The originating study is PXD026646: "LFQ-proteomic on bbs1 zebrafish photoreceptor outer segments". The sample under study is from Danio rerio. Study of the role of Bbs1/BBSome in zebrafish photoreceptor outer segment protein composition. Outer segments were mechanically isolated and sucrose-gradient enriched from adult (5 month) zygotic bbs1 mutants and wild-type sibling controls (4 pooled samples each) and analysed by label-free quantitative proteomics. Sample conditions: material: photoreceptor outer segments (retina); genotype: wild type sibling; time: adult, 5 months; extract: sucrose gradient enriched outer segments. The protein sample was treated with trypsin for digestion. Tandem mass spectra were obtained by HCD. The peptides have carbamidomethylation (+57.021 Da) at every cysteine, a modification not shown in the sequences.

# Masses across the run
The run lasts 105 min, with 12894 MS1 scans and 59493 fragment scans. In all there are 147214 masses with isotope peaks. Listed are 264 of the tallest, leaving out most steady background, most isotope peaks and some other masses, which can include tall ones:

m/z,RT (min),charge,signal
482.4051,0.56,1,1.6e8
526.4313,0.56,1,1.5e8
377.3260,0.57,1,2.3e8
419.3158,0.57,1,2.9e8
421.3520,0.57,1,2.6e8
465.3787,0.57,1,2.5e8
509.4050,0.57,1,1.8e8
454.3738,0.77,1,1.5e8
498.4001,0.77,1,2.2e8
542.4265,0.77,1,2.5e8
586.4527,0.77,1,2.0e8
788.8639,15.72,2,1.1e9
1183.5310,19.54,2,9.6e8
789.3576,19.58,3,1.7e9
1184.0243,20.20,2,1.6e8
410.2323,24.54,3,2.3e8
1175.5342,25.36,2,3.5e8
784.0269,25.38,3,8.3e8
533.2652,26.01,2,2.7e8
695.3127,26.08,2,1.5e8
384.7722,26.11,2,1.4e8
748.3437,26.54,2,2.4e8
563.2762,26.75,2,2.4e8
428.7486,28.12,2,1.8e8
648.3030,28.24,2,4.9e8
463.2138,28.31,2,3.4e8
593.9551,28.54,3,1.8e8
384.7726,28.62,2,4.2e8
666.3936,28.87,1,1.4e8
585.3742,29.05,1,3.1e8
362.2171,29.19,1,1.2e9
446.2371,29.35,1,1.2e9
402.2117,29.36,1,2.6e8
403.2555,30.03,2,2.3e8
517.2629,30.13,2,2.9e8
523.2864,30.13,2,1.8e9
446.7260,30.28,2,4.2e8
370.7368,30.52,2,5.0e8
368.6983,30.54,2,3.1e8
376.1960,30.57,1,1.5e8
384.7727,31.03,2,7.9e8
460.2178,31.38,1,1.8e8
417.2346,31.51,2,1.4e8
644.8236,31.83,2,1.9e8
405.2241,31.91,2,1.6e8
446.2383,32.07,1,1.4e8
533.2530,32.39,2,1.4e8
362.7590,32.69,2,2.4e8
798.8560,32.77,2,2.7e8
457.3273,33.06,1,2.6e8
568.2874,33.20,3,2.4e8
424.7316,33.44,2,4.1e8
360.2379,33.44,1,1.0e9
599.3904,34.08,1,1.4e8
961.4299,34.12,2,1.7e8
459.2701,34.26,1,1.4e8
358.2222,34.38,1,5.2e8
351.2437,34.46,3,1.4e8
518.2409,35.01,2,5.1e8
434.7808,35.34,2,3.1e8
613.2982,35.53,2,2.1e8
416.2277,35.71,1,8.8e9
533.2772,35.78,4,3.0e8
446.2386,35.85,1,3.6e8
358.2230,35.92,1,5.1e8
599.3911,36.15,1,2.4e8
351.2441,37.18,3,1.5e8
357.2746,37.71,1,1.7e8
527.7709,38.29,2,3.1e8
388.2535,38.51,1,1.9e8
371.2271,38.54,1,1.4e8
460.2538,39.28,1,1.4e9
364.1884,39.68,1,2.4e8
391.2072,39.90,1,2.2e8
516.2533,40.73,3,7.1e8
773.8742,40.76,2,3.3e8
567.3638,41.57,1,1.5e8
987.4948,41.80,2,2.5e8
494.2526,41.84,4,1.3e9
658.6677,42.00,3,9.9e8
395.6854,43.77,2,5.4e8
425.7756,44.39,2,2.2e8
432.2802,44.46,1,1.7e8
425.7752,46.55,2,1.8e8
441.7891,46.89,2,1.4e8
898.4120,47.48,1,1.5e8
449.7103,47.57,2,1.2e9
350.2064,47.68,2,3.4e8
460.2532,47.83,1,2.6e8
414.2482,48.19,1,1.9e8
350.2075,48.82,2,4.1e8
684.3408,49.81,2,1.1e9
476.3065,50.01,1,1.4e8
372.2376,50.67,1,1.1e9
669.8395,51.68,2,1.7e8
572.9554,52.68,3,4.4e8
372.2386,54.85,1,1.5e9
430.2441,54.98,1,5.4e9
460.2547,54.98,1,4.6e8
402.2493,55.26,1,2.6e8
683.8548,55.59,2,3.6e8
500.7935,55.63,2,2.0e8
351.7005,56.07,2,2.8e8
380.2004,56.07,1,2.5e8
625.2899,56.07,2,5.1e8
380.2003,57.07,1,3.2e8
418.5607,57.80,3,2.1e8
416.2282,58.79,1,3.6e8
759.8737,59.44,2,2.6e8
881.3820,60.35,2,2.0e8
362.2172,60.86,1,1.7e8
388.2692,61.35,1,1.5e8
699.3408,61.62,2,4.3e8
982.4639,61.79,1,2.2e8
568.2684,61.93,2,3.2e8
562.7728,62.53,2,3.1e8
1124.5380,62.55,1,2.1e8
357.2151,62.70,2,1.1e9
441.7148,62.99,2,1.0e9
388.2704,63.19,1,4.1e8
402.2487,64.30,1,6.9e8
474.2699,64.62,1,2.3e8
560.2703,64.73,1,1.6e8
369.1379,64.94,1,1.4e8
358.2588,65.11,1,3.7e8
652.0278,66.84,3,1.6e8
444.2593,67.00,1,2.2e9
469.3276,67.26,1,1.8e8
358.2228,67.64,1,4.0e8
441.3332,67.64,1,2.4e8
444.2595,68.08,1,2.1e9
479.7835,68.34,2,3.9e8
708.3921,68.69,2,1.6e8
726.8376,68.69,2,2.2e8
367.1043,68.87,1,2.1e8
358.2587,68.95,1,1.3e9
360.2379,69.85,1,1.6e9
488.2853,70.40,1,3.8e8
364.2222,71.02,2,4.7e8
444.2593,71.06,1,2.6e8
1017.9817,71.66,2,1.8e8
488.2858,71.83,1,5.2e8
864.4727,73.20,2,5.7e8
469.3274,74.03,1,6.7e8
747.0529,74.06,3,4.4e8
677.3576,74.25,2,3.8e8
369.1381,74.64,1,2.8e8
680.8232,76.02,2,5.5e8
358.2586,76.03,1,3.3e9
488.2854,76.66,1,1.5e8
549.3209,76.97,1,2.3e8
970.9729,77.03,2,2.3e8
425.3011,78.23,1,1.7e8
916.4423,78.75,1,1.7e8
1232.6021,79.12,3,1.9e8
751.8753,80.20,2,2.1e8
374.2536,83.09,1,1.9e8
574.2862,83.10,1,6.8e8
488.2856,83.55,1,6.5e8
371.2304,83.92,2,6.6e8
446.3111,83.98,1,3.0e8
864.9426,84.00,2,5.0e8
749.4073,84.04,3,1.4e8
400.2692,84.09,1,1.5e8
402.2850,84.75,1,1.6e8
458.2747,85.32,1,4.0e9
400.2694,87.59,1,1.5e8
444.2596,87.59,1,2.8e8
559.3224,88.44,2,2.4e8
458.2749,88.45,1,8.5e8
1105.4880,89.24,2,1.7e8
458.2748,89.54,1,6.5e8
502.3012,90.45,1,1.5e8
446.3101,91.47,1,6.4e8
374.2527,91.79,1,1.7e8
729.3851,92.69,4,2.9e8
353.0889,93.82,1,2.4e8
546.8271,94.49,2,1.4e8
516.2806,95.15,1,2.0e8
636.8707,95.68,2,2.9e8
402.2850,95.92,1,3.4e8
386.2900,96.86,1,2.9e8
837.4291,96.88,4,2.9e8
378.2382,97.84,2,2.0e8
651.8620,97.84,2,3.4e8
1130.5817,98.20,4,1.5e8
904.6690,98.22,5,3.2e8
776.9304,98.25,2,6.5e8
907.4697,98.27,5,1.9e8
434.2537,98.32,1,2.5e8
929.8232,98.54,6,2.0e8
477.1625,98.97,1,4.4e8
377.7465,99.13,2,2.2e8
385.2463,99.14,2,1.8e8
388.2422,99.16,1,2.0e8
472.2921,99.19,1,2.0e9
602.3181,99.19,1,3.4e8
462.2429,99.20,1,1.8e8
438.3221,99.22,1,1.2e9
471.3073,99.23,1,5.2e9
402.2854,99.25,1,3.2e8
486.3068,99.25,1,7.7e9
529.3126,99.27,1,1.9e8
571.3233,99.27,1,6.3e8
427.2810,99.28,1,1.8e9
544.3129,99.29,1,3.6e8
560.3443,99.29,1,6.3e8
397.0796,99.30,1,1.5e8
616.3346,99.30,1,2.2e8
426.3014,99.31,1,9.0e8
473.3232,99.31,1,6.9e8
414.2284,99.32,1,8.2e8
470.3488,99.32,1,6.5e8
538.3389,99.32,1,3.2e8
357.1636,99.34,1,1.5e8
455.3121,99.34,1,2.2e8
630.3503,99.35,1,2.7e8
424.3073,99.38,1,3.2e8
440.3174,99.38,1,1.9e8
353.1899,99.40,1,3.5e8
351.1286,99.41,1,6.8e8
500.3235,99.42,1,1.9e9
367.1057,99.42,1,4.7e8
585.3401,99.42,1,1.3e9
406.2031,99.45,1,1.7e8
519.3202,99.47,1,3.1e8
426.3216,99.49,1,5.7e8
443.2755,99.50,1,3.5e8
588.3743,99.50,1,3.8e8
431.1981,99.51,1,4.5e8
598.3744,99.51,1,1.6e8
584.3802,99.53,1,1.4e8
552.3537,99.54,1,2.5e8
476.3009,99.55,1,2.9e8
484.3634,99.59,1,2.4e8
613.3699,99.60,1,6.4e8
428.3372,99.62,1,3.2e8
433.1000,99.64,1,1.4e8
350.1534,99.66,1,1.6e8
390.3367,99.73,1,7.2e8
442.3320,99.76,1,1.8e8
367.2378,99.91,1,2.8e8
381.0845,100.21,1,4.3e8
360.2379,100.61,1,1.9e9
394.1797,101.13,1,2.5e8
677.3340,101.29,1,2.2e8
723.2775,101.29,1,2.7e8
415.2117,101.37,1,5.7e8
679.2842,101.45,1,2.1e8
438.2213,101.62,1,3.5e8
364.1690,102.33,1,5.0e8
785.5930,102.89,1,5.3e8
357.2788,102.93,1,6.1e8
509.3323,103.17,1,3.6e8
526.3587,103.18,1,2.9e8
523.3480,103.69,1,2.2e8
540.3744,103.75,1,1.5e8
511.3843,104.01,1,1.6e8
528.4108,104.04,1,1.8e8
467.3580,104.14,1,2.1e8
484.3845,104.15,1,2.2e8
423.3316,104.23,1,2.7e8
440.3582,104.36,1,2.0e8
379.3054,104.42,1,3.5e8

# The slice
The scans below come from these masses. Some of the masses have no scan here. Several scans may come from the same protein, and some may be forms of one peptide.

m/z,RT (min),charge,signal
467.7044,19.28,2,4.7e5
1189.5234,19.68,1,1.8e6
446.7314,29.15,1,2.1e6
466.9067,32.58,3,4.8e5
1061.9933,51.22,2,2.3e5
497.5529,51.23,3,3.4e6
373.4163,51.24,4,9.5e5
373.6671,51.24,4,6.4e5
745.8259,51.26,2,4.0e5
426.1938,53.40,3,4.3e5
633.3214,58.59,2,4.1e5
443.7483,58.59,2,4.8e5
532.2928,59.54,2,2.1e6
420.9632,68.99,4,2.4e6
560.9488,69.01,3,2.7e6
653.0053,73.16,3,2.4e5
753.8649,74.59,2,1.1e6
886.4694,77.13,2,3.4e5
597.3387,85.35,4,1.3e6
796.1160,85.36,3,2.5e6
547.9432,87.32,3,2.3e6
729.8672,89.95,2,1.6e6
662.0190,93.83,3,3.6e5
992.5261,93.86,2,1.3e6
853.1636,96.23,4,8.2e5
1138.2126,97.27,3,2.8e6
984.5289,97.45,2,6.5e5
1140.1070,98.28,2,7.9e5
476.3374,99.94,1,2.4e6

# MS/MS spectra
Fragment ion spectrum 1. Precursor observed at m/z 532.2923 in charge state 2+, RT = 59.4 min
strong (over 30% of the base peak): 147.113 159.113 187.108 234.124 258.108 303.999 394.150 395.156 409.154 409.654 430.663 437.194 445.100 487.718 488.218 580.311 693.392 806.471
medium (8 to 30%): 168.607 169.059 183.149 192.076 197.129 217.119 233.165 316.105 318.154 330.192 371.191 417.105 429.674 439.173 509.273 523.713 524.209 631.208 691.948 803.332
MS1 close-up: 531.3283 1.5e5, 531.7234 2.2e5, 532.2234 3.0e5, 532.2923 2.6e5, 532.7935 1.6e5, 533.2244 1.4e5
Proposed peptide: GAEILANTFK - very high
Peak annotations:
147.113  y1
509.273  y4
580.311  y5
693.392  y6
806.471  y7
258.108  b3
371.191  b4

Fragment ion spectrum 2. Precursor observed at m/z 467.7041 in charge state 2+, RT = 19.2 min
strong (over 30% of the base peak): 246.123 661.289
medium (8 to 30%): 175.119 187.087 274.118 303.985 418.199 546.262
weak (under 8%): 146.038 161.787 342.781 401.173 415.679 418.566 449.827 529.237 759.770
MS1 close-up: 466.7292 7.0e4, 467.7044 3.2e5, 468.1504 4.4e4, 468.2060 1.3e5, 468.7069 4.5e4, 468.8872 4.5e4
Proposed peptide: SWDQNER - very high
Peak annotations:
175.119  y1
418.199  y3
546.262  y4
661.289  y5
274.118  b2
529.237  y4-NH3
415.679  y6-NH3(2+)
246.123  a2

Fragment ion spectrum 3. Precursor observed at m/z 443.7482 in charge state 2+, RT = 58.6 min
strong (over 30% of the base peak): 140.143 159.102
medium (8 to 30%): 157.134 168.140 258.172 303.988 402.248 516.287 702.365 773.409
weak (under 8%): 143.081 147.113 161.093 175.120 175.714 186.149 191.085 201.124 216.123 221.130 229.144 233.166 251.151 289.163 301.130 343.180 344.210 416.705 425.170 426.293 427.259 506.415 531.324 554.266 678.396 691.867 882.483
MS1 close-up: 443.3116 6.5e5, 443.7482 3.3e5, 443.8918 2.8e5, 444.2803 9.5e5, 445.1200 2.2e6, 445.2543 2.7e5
Proposed peptide: LAWNIGGR - very high
Peak annotations:
175.120  y1
289.163  y3
402.248  y4
516.287  y5
702.365  y6
773.409  y7
343.180  y6-NH3(2+)
157.134  a2

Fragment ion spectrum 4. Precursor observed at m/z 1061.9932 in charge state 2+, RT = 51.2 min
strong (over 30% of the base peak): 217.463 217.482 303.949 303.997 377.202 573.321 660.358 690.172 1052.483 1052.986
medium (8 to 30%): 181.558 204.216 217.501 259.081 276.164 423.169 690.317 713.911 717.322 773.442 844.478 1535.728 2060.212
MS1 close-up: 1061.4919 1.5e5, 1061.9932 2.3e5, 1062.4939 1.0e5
Proposed peptide: QPMTEGDAGNNYAISPVTEK via the M+1 peak - high
Peak annotations:
377.202  y3
573.321  y5
660.358  y6
773.442  y7
844.478  y8
1535.728  y15
1052.483  prec-H2O(2+)
1052.986  prec-NH3(2+)

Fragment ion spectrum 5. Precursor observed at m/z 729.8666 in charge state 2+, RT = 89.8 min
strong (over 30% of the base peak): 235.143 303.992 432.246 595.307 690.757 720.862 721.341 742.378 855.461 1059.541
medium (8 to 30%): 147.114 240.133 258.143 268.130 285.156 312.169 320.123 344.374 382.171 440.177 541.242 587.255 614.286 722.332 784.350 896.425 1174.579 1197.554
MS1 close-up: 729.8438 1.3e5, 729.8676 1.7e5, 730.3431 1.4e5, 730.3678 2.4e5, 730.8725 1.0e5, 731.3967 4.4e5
Proposed peptide: QGVDGFLFYGVEK - very high
Peak annotations:
147.114  y1
432.246  y4
595.307  y5
742.378  y6
855.461  y7
1059.541  y9
1174.579  y10
285.156  b3
258.143  y2-H2O
268.130  b3-NH3
382.171  b4-H2O
440.177  b5-NH3
720.862  prec-H2O(2+)
320.123  DGF internal

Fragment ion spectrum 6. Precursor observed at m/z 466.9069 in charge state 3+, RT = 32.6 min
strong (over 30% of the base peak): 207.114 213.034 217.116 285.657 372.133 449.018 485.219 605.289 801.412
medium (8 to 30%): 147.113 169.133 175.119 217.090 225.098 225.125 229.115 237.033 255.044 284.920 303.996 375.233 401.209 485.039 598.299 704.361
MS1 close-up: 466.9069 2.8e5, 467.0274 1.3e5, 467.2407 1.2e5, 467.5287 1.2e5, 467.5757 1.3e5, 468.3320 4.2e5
Proposed peptide: SHM[Oxidation]LIPVSNQEK - very high
Peak annotations:
147.113  y1
605.289  y5
704.361  y6
801.412  y7
401.209  y7(2+)
225.098  b2
372.133  b3
485.219  b4
598.299  b5

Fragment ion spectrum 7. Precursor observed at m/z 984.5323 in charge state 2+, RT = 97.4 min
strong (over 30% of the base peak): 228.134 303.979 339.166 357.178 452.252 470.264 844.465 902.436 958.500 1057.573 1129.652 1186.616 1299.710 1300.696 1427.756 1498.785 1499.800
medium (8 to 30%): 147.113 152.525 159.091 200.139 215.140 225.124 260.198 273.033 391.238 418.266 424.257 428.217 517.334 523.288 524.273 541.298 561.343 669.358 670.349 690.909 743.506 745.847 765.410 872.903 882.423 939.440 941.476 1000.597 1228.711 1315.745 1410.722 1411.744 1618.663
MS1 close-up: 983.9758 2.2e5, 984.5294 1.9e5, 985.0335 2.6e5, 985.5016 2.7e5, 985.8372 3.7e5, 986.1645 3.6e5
Proposed peptide: ELNLAQLEVNPGEGIMLK - very high
Peak annotations:
147.113  y1
260.198  y2
391.238  y3
561.343  y5
844.465  y8
958.500  y9
1057.573  y10
1186.616  y11
1299.710  y12
1427.756  y13
1498.785  y14
357.178  b3
470.264  b4
541.298  b5
669.358  b6
941.476  y9-NH3
1410.722  y13-NH3
225.124  b2-H2O
339.166  b3-H2O
452.252  b4-H2O
523.288  b5-H2O
524.273  b5-NH3
765.410  b7-NH3
215.140  a2
200.139  LN-CO internal
228.134  LN internal
1499.800  y14 isotope

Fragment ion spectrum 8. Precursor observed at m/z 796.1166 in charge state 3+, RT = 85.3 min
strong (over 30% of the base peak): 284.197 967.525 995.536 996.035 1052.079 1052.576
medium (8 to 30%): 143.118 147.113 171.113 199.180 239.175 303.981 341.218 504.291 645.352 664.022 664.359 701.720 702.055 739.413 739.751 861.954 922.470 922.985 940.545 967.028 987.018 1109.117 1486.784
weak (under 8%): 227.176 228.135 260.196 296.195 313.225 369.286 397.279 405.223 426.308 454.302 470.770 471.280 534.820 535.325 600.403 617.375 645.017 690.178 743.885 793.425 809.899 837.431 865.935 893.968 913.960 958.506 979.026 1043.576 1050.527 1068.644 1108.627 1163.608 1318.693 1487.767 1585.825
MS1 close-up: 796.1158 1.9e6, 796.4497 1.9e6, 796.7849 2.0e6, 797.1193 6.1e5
Proposed peptide: GLIIGPIHVSSEDKPNELNLIK - very high
Peak annotations:
147.113  y1
260.196  y2
600.403  y5
940.545  y8
470.770  y8(2+)
1068.644  y9
534.820  y9(2+)
1486.784  y13
743.885  y13(2+)
1585.825  y14
793.425  y14(2+)
861.954  y15(2+)
967.028  y17(2+)
995.536  y18(2+)
1052.079  y19(2+)
701.720  y19(3+)
1108.627  y20(2+)
739.413  y20(3+)
171.113  b2
284.197  b3
397.279  b4
454.302  b5
1318.693  b13
893.968  b17(2+)
958.506  y17-NH3(2+)
987.018  y18-NH3(2+)
1043.576  y19-NH3(2+)
143.118  a2
369.286  a4
426.308  a5
199.180  LI-CO internal
227.176  LI internal
228.135  LN internal
341.218  LNL internal
405.223  GPIH internal
702.055  y19(3+) isotope
739.751  y20(3+) isotope
967.525  y17(2+) isotope
996.035  y18(2+) isotope
1052.576  y19(2+) isotope

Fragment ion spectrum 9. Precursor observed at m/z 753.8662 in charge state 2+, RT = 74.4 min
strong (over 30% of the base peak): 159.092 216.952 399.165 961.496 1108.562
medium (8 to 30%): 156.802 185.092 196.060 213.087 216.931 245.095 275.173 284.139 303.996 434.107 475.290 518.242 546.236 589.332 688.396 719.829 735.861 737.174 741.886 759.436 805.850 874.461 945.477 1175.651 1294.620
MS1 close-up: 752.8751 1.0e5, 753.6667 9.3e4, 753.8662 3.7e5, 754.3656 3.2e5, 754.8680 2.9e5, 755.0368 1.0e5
Proposed peptide: DPWFSDAVNTVQK - very high
Peak annotations:
275.173  y2
475.290  y4
589.332  y5
688.396  y6
759.436  y7
874.461  y8
961.496  y9
1108.562  y10
213.087  b2
399.165  b3
546.236  b4
185.092  a2
518.242  a4
284.139  PW internal
159.092  W immonium

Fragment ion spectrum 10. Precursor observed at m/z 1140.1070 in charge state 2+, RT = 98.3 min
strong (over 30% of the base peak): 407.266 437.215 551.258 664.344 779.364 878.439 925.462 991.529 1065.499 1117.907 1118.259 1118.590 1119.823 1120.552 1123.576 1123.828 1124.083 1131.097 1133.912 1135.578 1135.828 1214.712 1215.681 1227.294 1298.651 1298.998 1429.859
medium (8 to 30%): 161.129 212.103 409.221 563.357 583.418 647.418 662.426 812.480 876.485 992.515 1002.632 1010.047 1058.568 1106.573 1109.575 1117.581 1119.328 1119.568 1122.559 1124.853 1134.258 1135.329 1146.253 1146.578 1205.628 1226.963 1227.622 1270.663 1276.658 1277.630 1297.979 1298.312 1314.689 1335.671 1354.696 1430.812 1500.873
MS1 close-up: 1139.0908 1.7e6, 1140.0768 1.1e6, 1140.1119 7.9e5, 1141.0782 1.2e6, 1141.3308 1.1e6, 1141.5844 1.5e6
Proposed peptide: YPNFGEAASKPDGLAVVGVFLK - high
Peak annotations:
407.266  y3
563.357  y5
662.426  y6
1002.632  y10
1214.712  y12
1429.859  y14
1500.873  y15
1010.047  y20(2+)
1058.568  y21(2+)
1065.499  b10
878.439  b18-H2O(2+)
1131.097  prec-H2O(2+)

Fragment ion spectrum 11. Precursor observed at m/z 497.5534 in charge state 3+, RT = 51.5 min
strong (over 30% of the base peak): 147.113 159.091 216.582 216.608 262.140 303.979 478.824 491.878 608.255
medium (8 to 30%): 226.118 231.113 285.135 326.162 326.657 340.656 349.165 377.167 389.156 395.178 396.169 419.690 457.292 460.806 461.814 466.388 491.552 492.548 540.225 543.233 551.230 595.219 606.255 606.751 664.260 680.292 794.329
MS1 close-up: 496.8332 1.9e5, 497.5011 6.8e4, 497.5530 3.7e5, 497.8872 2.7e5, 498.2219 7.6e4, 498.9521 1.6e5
Proposed peptide: QFHFHWGSSDDK - very high
Peak annotations:
147.113  y1
262.140  y2
377.167  y3
551.230  y5
608.255  y6
794.329  y7
349.165  b5(2+)
389.156  y7-NH3(2+)
396.169  b3-NH3
543.233  b4-NH3
680.292  b5-NH3
606.255  b10-H2O(2+)
606.751  b10-NH3(2+)
664.260  b11-NH3(2+)
491.552  prec-H2O(3+)
491.878  prec-NH3(3+)
285.135  FH internal
159.091  W immonium

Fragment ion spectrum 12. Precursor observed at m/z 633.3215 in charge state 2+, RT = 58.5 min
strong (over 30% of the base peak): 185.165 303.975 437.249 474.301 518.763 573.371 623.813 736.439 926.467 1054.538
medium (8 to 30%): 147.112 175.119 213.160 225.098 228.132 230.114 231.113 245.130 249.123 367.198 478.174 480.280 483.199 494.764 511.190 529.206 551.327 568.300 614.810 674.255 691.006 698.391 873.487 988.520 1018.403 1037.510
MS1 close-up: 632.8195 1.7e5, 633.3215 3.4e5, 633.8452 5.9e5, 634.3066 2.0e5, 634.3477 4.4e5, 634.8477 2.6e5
Proposed peptide: EFDHYVSVLR via the M+1 peak - very high
Peak annotations:
175.119  y1
474.301  y4
573.371  y5
736.439  y6
873.487  y7
437.249  y7(2+)
988.520  y8
494.764  y8(2+)
568.300  y9(2+)
529.206  b4
511.190  b4-H2O
674.255  b5-H2O
249.123  a2
623.813  prec-H2O(2+)
185.165  VL-CO internal
213.160  VL internal

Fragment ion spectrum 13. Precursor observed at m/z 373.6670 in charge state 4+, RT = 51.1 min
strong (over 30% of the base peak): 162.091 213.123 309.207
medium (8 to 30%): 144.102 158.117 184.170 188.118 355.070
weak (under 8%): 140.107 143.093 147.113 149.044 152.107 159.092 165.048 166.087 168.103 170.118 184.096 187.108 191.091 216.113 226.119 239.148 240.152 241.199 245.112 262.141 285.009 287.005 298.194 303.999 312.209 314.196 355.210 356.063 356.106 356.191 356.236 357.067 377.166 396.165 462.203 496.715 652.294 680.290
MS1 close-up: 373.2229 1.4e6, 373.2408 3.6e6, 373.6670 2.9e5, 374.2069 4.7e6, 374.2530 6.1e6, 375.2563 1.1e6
Proposed peptide: QFHFHWGSSDDK via the M+1 peak - low
Peak annotations:
147.113  y1
262.141  y2
377.166  y3
245.112  y2-NH3
396.165  b3-NH3
680.290  b5-NH3
462.203  b7-NH3(2+)
159.092  W immonium

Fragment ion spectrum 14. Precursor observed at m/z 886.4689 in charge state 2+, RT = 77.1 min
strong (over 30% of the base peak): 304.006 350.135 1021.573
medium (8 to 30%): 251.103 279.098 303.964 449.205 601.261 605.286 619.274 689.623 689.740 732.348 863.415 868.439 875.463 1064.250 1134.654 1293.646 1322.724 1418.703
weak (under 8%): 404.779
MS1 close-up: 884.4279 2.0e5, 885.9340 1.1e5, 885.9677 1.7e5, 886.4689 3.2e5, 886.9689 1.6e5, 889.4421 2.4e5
Proposed peptide: DYAVSTIPVEEGLHLK via the M+1 peak - high
Peak annotations:
1021.573  y9
1134.654  y10
1322.724  y12
279.098  b2
350.135  b3
449.205  b4
619.274  b6-H2O
251.103  a2

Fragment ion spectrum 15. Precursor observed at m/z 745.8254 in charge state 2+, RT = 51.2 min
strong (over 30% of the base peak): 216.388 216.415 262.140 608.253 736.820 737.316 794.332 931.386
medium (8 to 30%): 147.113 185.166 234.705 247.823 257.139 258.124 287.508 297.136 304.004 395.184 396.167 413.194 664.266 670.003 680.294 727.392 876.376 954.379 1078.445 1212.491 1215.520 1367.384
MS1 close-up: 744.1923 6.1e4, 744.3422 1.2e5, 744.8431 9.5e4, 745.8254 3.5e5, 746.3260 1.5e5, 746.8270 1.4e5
Same neutral mass as scan 11, in a different charge state and at about the same time. Recurring here: that scan's y1, y2, y6 and y7.
Proposed peptide: QFHFHWGSSDDK - very high
Peak annotations:
147.113  y1
262.140  y2
608.253  y6
794.332  y7
931.386  y8
1215.520  y10
413.194  b3
258.124  b2-H2O
395.184  b3-H2O
396.167  b3-NH3
680.294  b5-NH3
1212.491  b10-NH3
664.266  b11-NH3(2+)
736.820  prec-H2O(2+)
737.316  prec-NH3(2+)

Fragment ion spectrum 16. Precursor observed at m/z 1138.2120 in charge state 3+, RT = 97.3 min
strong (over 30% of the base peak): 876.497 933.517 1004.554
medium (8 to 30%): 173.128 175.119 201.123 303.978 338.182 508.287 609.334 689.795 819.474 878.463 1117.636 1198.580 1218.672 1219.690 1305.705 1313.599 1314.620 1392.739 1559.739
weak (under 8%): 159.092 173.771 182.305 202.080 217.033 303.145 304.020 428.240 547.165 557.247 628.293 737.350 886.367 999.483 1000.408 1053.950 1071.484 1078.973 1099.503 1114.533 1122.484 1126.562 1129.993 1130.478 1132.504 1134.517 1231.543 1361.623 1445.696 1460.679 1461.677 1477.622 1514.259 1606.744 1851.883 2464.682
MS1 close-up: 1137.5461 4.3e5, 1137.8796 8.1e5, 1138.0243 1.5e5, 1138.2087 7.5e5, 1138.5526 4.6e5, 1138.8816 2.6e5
Proposed peptide: SILNN[Deamidated]GHSFQVDFVDDDNSSTLAGGPITGIYR via the M+2 peak - moderate; SILN[Deamidated]NGHSFQVDFVDDDNSSTLAGGPITGIYR via the M+2 peak - very low
Peak annotations (first sequence):
175.119  y1
338.182  y2
508.287  y4
609.334  y5
819.474  y7
876.497  y8
933.517  y9
1004.554  y10
1117.636  y11
1218.672  y12
1305.705  y13
1392.739  y14
1851.883  y18
201.123  b2
737.350  b7
1099.503  b10
1198.580  b11
1313.599  b12
1460.679  b13
1559.739  b14
173.128  a2
202.080  NS internal
1461.677  b13 isotope

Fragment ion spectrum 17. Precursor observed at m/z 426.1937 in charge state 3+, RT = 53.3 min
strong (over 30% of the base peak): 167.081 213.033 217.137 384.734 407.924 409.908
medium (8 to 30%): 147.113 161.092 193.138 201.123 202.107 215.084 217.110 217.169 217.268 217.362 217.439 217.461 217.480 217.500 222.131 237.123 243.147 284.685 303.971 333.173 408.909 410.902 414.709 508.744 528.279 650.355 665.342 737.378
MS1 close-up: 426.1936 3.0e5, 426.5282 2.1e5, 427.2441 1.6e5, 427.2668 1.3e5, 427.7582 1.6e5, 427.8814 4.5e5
Proposed peptide: EMSTYHSFFK - high
Peak annotations:
147.113  y1
528.279  y4
665.342  y5
333.173  y5(2+)
414.709  y6(2+)
508.744  y8(2+)

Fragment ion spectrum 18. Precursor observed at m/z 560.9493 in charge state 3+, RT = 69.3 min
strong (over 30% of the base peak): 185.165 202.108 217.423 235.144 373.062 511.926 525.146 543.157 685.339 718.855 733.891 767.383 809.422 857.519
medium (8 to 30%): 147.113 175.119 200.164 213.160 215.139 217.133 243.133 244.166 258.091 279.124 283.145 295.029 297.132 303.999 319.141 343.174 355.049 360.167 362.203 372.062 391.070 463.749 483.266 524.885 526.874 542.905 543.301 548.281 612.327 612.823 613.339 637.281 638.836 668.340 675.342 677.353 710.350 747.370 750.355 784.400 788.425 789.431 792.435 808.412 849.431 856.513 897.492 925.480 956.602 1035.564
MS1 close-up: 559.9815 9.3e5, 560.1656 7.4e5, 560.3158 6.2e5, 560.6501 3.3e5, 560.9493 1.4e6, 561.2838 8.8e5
Proposed peptide: FPCELHLVHWNTK - very high
Peak annotations:
147.113  y1
362.203  y3
548.281  y4
685.339  y5
343.174  y5(2+)
784.400  y6
897.492  y7
638.836  y10(2+)
718.855  y11(2+)
767.383  y12(2+)
511.926  y12(3+)
710.350  y11-NH3(2+)
217.133  a2

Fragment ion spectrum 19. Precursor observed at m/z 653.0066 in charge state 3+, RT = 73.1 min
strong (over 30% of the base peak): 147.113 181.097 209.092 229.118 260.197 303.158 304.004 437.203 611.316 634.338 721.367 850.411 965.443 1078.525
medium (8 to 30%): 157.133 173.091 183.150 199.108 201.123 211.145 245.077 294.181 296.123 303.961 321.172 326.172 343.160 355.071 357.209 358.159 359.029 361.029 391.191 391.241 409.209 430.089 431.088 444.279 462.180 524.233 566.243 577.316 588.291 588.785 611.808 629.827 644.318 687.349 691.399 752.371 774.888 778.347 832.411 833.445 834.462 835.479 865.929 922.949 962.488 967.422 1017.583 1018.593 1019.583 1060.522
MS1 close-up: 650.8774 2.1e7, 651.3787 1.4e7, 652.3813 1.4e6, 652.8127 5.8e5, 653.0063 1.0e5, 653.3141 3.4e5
Proposed peptide: [Gln->pyro-Glu]-QSPIDIVPTQAQHDPSLK - high
Peak annotations:
147.113  y1
260.197  y2
444.279  y4
611.316  y11(2+)
296.123  b3
409.209  b4
524.233  b5
833.445  b8
391.191  b4-H2O

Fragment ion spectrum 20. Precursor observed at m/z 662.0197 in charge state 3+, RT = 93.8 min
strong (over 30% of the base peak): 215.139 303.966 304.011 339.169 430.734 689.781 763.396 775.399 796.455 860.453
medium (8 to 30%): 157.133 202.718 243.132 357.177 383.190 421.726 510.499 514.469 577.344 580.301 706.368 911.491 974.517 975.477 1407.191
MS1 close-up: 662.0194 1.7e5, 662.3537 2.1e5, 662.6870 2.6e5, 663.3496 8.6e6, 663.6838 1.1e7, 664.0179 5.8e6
Relative to scan 7, this peptide measures about 15.99 Da heavier. Shared peaks include that scan's b3. Shifted by that mass: scan 7's y5 to 577.344, y8 to 860.453.
Proposed peptide: ELNLAQLEVNPGEGIM[Oxidation]LK - high
Peak annotations:
577.344  y5
706.368  y6
763.396  y7
860.453  y8
430.734  y8(2+)
243.132  b2
357.177  b3
911.491  b8
796.455  y8-CH4SO
421.726  y8-H2O(2+)
339.169  b3-H2O
215.139  a2

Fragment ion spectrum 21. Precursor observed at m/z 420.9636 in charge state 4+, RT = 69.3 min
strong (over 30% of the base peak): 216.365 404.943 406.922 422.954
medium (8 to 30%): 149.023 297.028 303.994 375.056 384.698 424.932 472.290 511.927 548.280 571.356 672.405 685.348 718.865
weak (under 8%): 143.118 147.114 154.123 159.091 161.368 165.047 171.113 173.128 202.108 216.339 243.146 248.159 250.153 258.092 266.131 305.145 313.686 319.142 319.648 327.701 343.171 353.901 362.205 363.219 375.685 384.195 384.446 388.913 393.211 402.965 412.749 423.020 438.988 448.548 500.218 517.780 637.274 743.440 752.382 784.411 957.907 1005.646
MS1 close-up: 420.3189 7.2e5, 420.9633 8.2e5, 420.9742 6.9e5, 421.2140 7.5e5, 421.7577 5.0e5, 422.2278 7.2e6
The same neutral mass as scan 18, in a different charge state and at about the same time. Shared peaks include that scan's y1, y3, y4, y5, y5(2+), y6, y11(2+) and y12(3+).
Proposed peptide: FPCELHLVHWNTK - high
Peak annotations:
147.114  y1
248.159  y2
362.205  y3
548.280  y4
685.348  y5
343.171  y5(2+)
784.411  y6
517.780  y8(2+)
718.865  y11(2+)
511.927  y12(3+)
266.131  y4-NH3(2+)
384.195  y6-NH3(2+)
159.091  W immonium
Likely also present: VATVSLPR (2+), giving b2 171.113, y4 472.290, y5 571.356, y6 672.405, y7 743.440

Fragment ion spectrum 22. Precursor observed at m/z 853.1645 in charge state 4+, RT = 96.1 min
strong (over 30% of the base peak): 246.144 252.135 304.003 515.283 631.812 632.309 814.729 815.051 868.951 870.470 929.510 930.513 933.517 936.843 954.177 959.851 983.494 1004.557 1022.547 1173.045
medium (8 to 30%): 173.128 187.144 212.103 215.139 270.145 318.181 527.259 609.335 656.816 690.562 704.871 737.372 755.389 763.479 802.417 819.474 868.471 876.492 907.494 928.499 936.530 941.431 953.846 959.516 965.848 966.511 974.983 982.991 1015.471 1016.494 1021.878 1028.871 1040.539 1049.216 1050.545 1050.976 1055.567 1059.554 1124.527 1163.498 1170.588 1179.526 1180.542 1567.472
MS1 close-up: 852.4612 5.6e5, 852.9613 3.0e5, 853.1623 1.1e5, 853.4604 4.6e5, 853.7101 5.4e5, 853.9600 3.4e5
Proposed peptide: SILNNGHSFQVDFVDDDNSSTLAGGPITGIYR - low
Peak annotations:
609.335  y5
819.474  y7
876.492  y8
933.517  y9
1004.557  y10
656.816  b12(2+)
802.417  y16-H2O(2+)
173.128  a2

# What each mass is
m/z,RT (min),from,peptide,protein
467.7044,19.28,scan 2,SWDQNER,slc3a2b
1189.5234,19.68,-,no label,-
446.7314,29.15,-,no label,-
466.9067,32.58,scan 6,SHM[Oxidation]LIPVSNQEK,ddah1
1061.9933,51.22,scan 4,QPMTEGDAGNNYAISPVTEK via the M+1 peak,slc3a2b
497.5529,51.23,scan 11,QFHFHWGSSDDK,cahz
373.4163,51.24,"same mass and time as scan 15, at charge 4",QFHFHWGSSDDK,cahz
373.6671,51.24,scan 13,QFHFHWGSSDDK via the M+1 peak (only a guess),"cahz, if the peptide is right"
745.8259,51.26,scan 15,QFHFHWGSSDDK,cahz
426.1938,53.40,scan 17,EMSTYHSFFK,slc3a2b
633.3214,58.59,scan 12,EFDHYVSVLR via the M+1 peak,ddah1
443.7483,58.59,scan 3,LAWNIGGR,slc3a2b
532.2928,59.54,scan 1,GAEILANTFK,ddah1
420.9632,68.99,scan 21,FPCELHLVHWNTK,cahz
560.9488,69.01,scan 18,FPCELHLVHWNTK,cahz
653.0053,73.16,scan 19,[Gln->pyro-Glu]-QSPIDIVPTQAQHDPSLK,cahz
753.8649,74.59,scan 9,DPWFSDAVNTVQK,slc3a2b
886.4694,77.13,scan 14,DYAVSTIPVEEGLHLK via the M+1 peak,ddah1
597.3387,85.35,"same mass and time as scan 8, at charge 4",GLIIGPIHVSSEDKPNELNLIK,slc3a2b
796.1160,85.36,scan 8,GLIIGPIHVSSEDKPNELNLIK,slc3a2b
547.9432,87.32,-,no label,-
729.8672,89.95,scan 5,QGVDGFLFYGVEK,slc3a2b
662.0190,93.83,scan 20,ELNLAQLEVNPGEGIM[Oxidation]LK,slc3a2b
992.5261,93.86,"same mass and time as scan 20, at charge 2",ELNLAQLEVNPGEGIM[Oxidation]LK,slc3a2b
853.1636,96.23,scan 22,SILNNGHSFQVDFVDDDNSSTLAGGPITGIYR (uncertain),"cahz, if the peptide is right"
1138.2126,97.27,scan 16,SILNN[Deamidated]GHSFQVDFVDDDNSSTLAGGPITGIYR via the M+2 peak (uncertain),cahz
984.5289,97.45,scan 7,ELNLAQLEVNPGEGIMLK,slc3a2b
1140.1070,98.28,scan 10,YPNFGEAASKPDGLAVVGVFLK,cahz
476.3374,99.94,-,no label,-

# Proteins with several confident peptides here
- Scans 1, 6, 12 and 14: 4 peptides of N(G),N(G)-dimethylarginine dimethylaminohydrolase 1 (ddah1, Q6NUW4). These scans cover residues 29-38, 133-158 and 237-248 of its 264 residues.
- Scans 2, 3, 4, 5, 7, 8, 9, 17 and 20: 8 peptides of Solute carrier family 3 member 2b isoform X1 (slc3a2b, A0ACD6B586). These scans cover residues 22-41, 151-172, 209-221, 232-244, 327-334, 394-403, 435-441 and 482-499 of its 504 residues.
- Scans 10, 11, 15, 16, 18, 19 and 21: 5 peptides of Carbonic anhydrase (cahz, Q92051). These scans cover residues 28-45, 58-89, 92-103 and 114-148 of its 260 residues. Scans 13 and 22 may belong here too.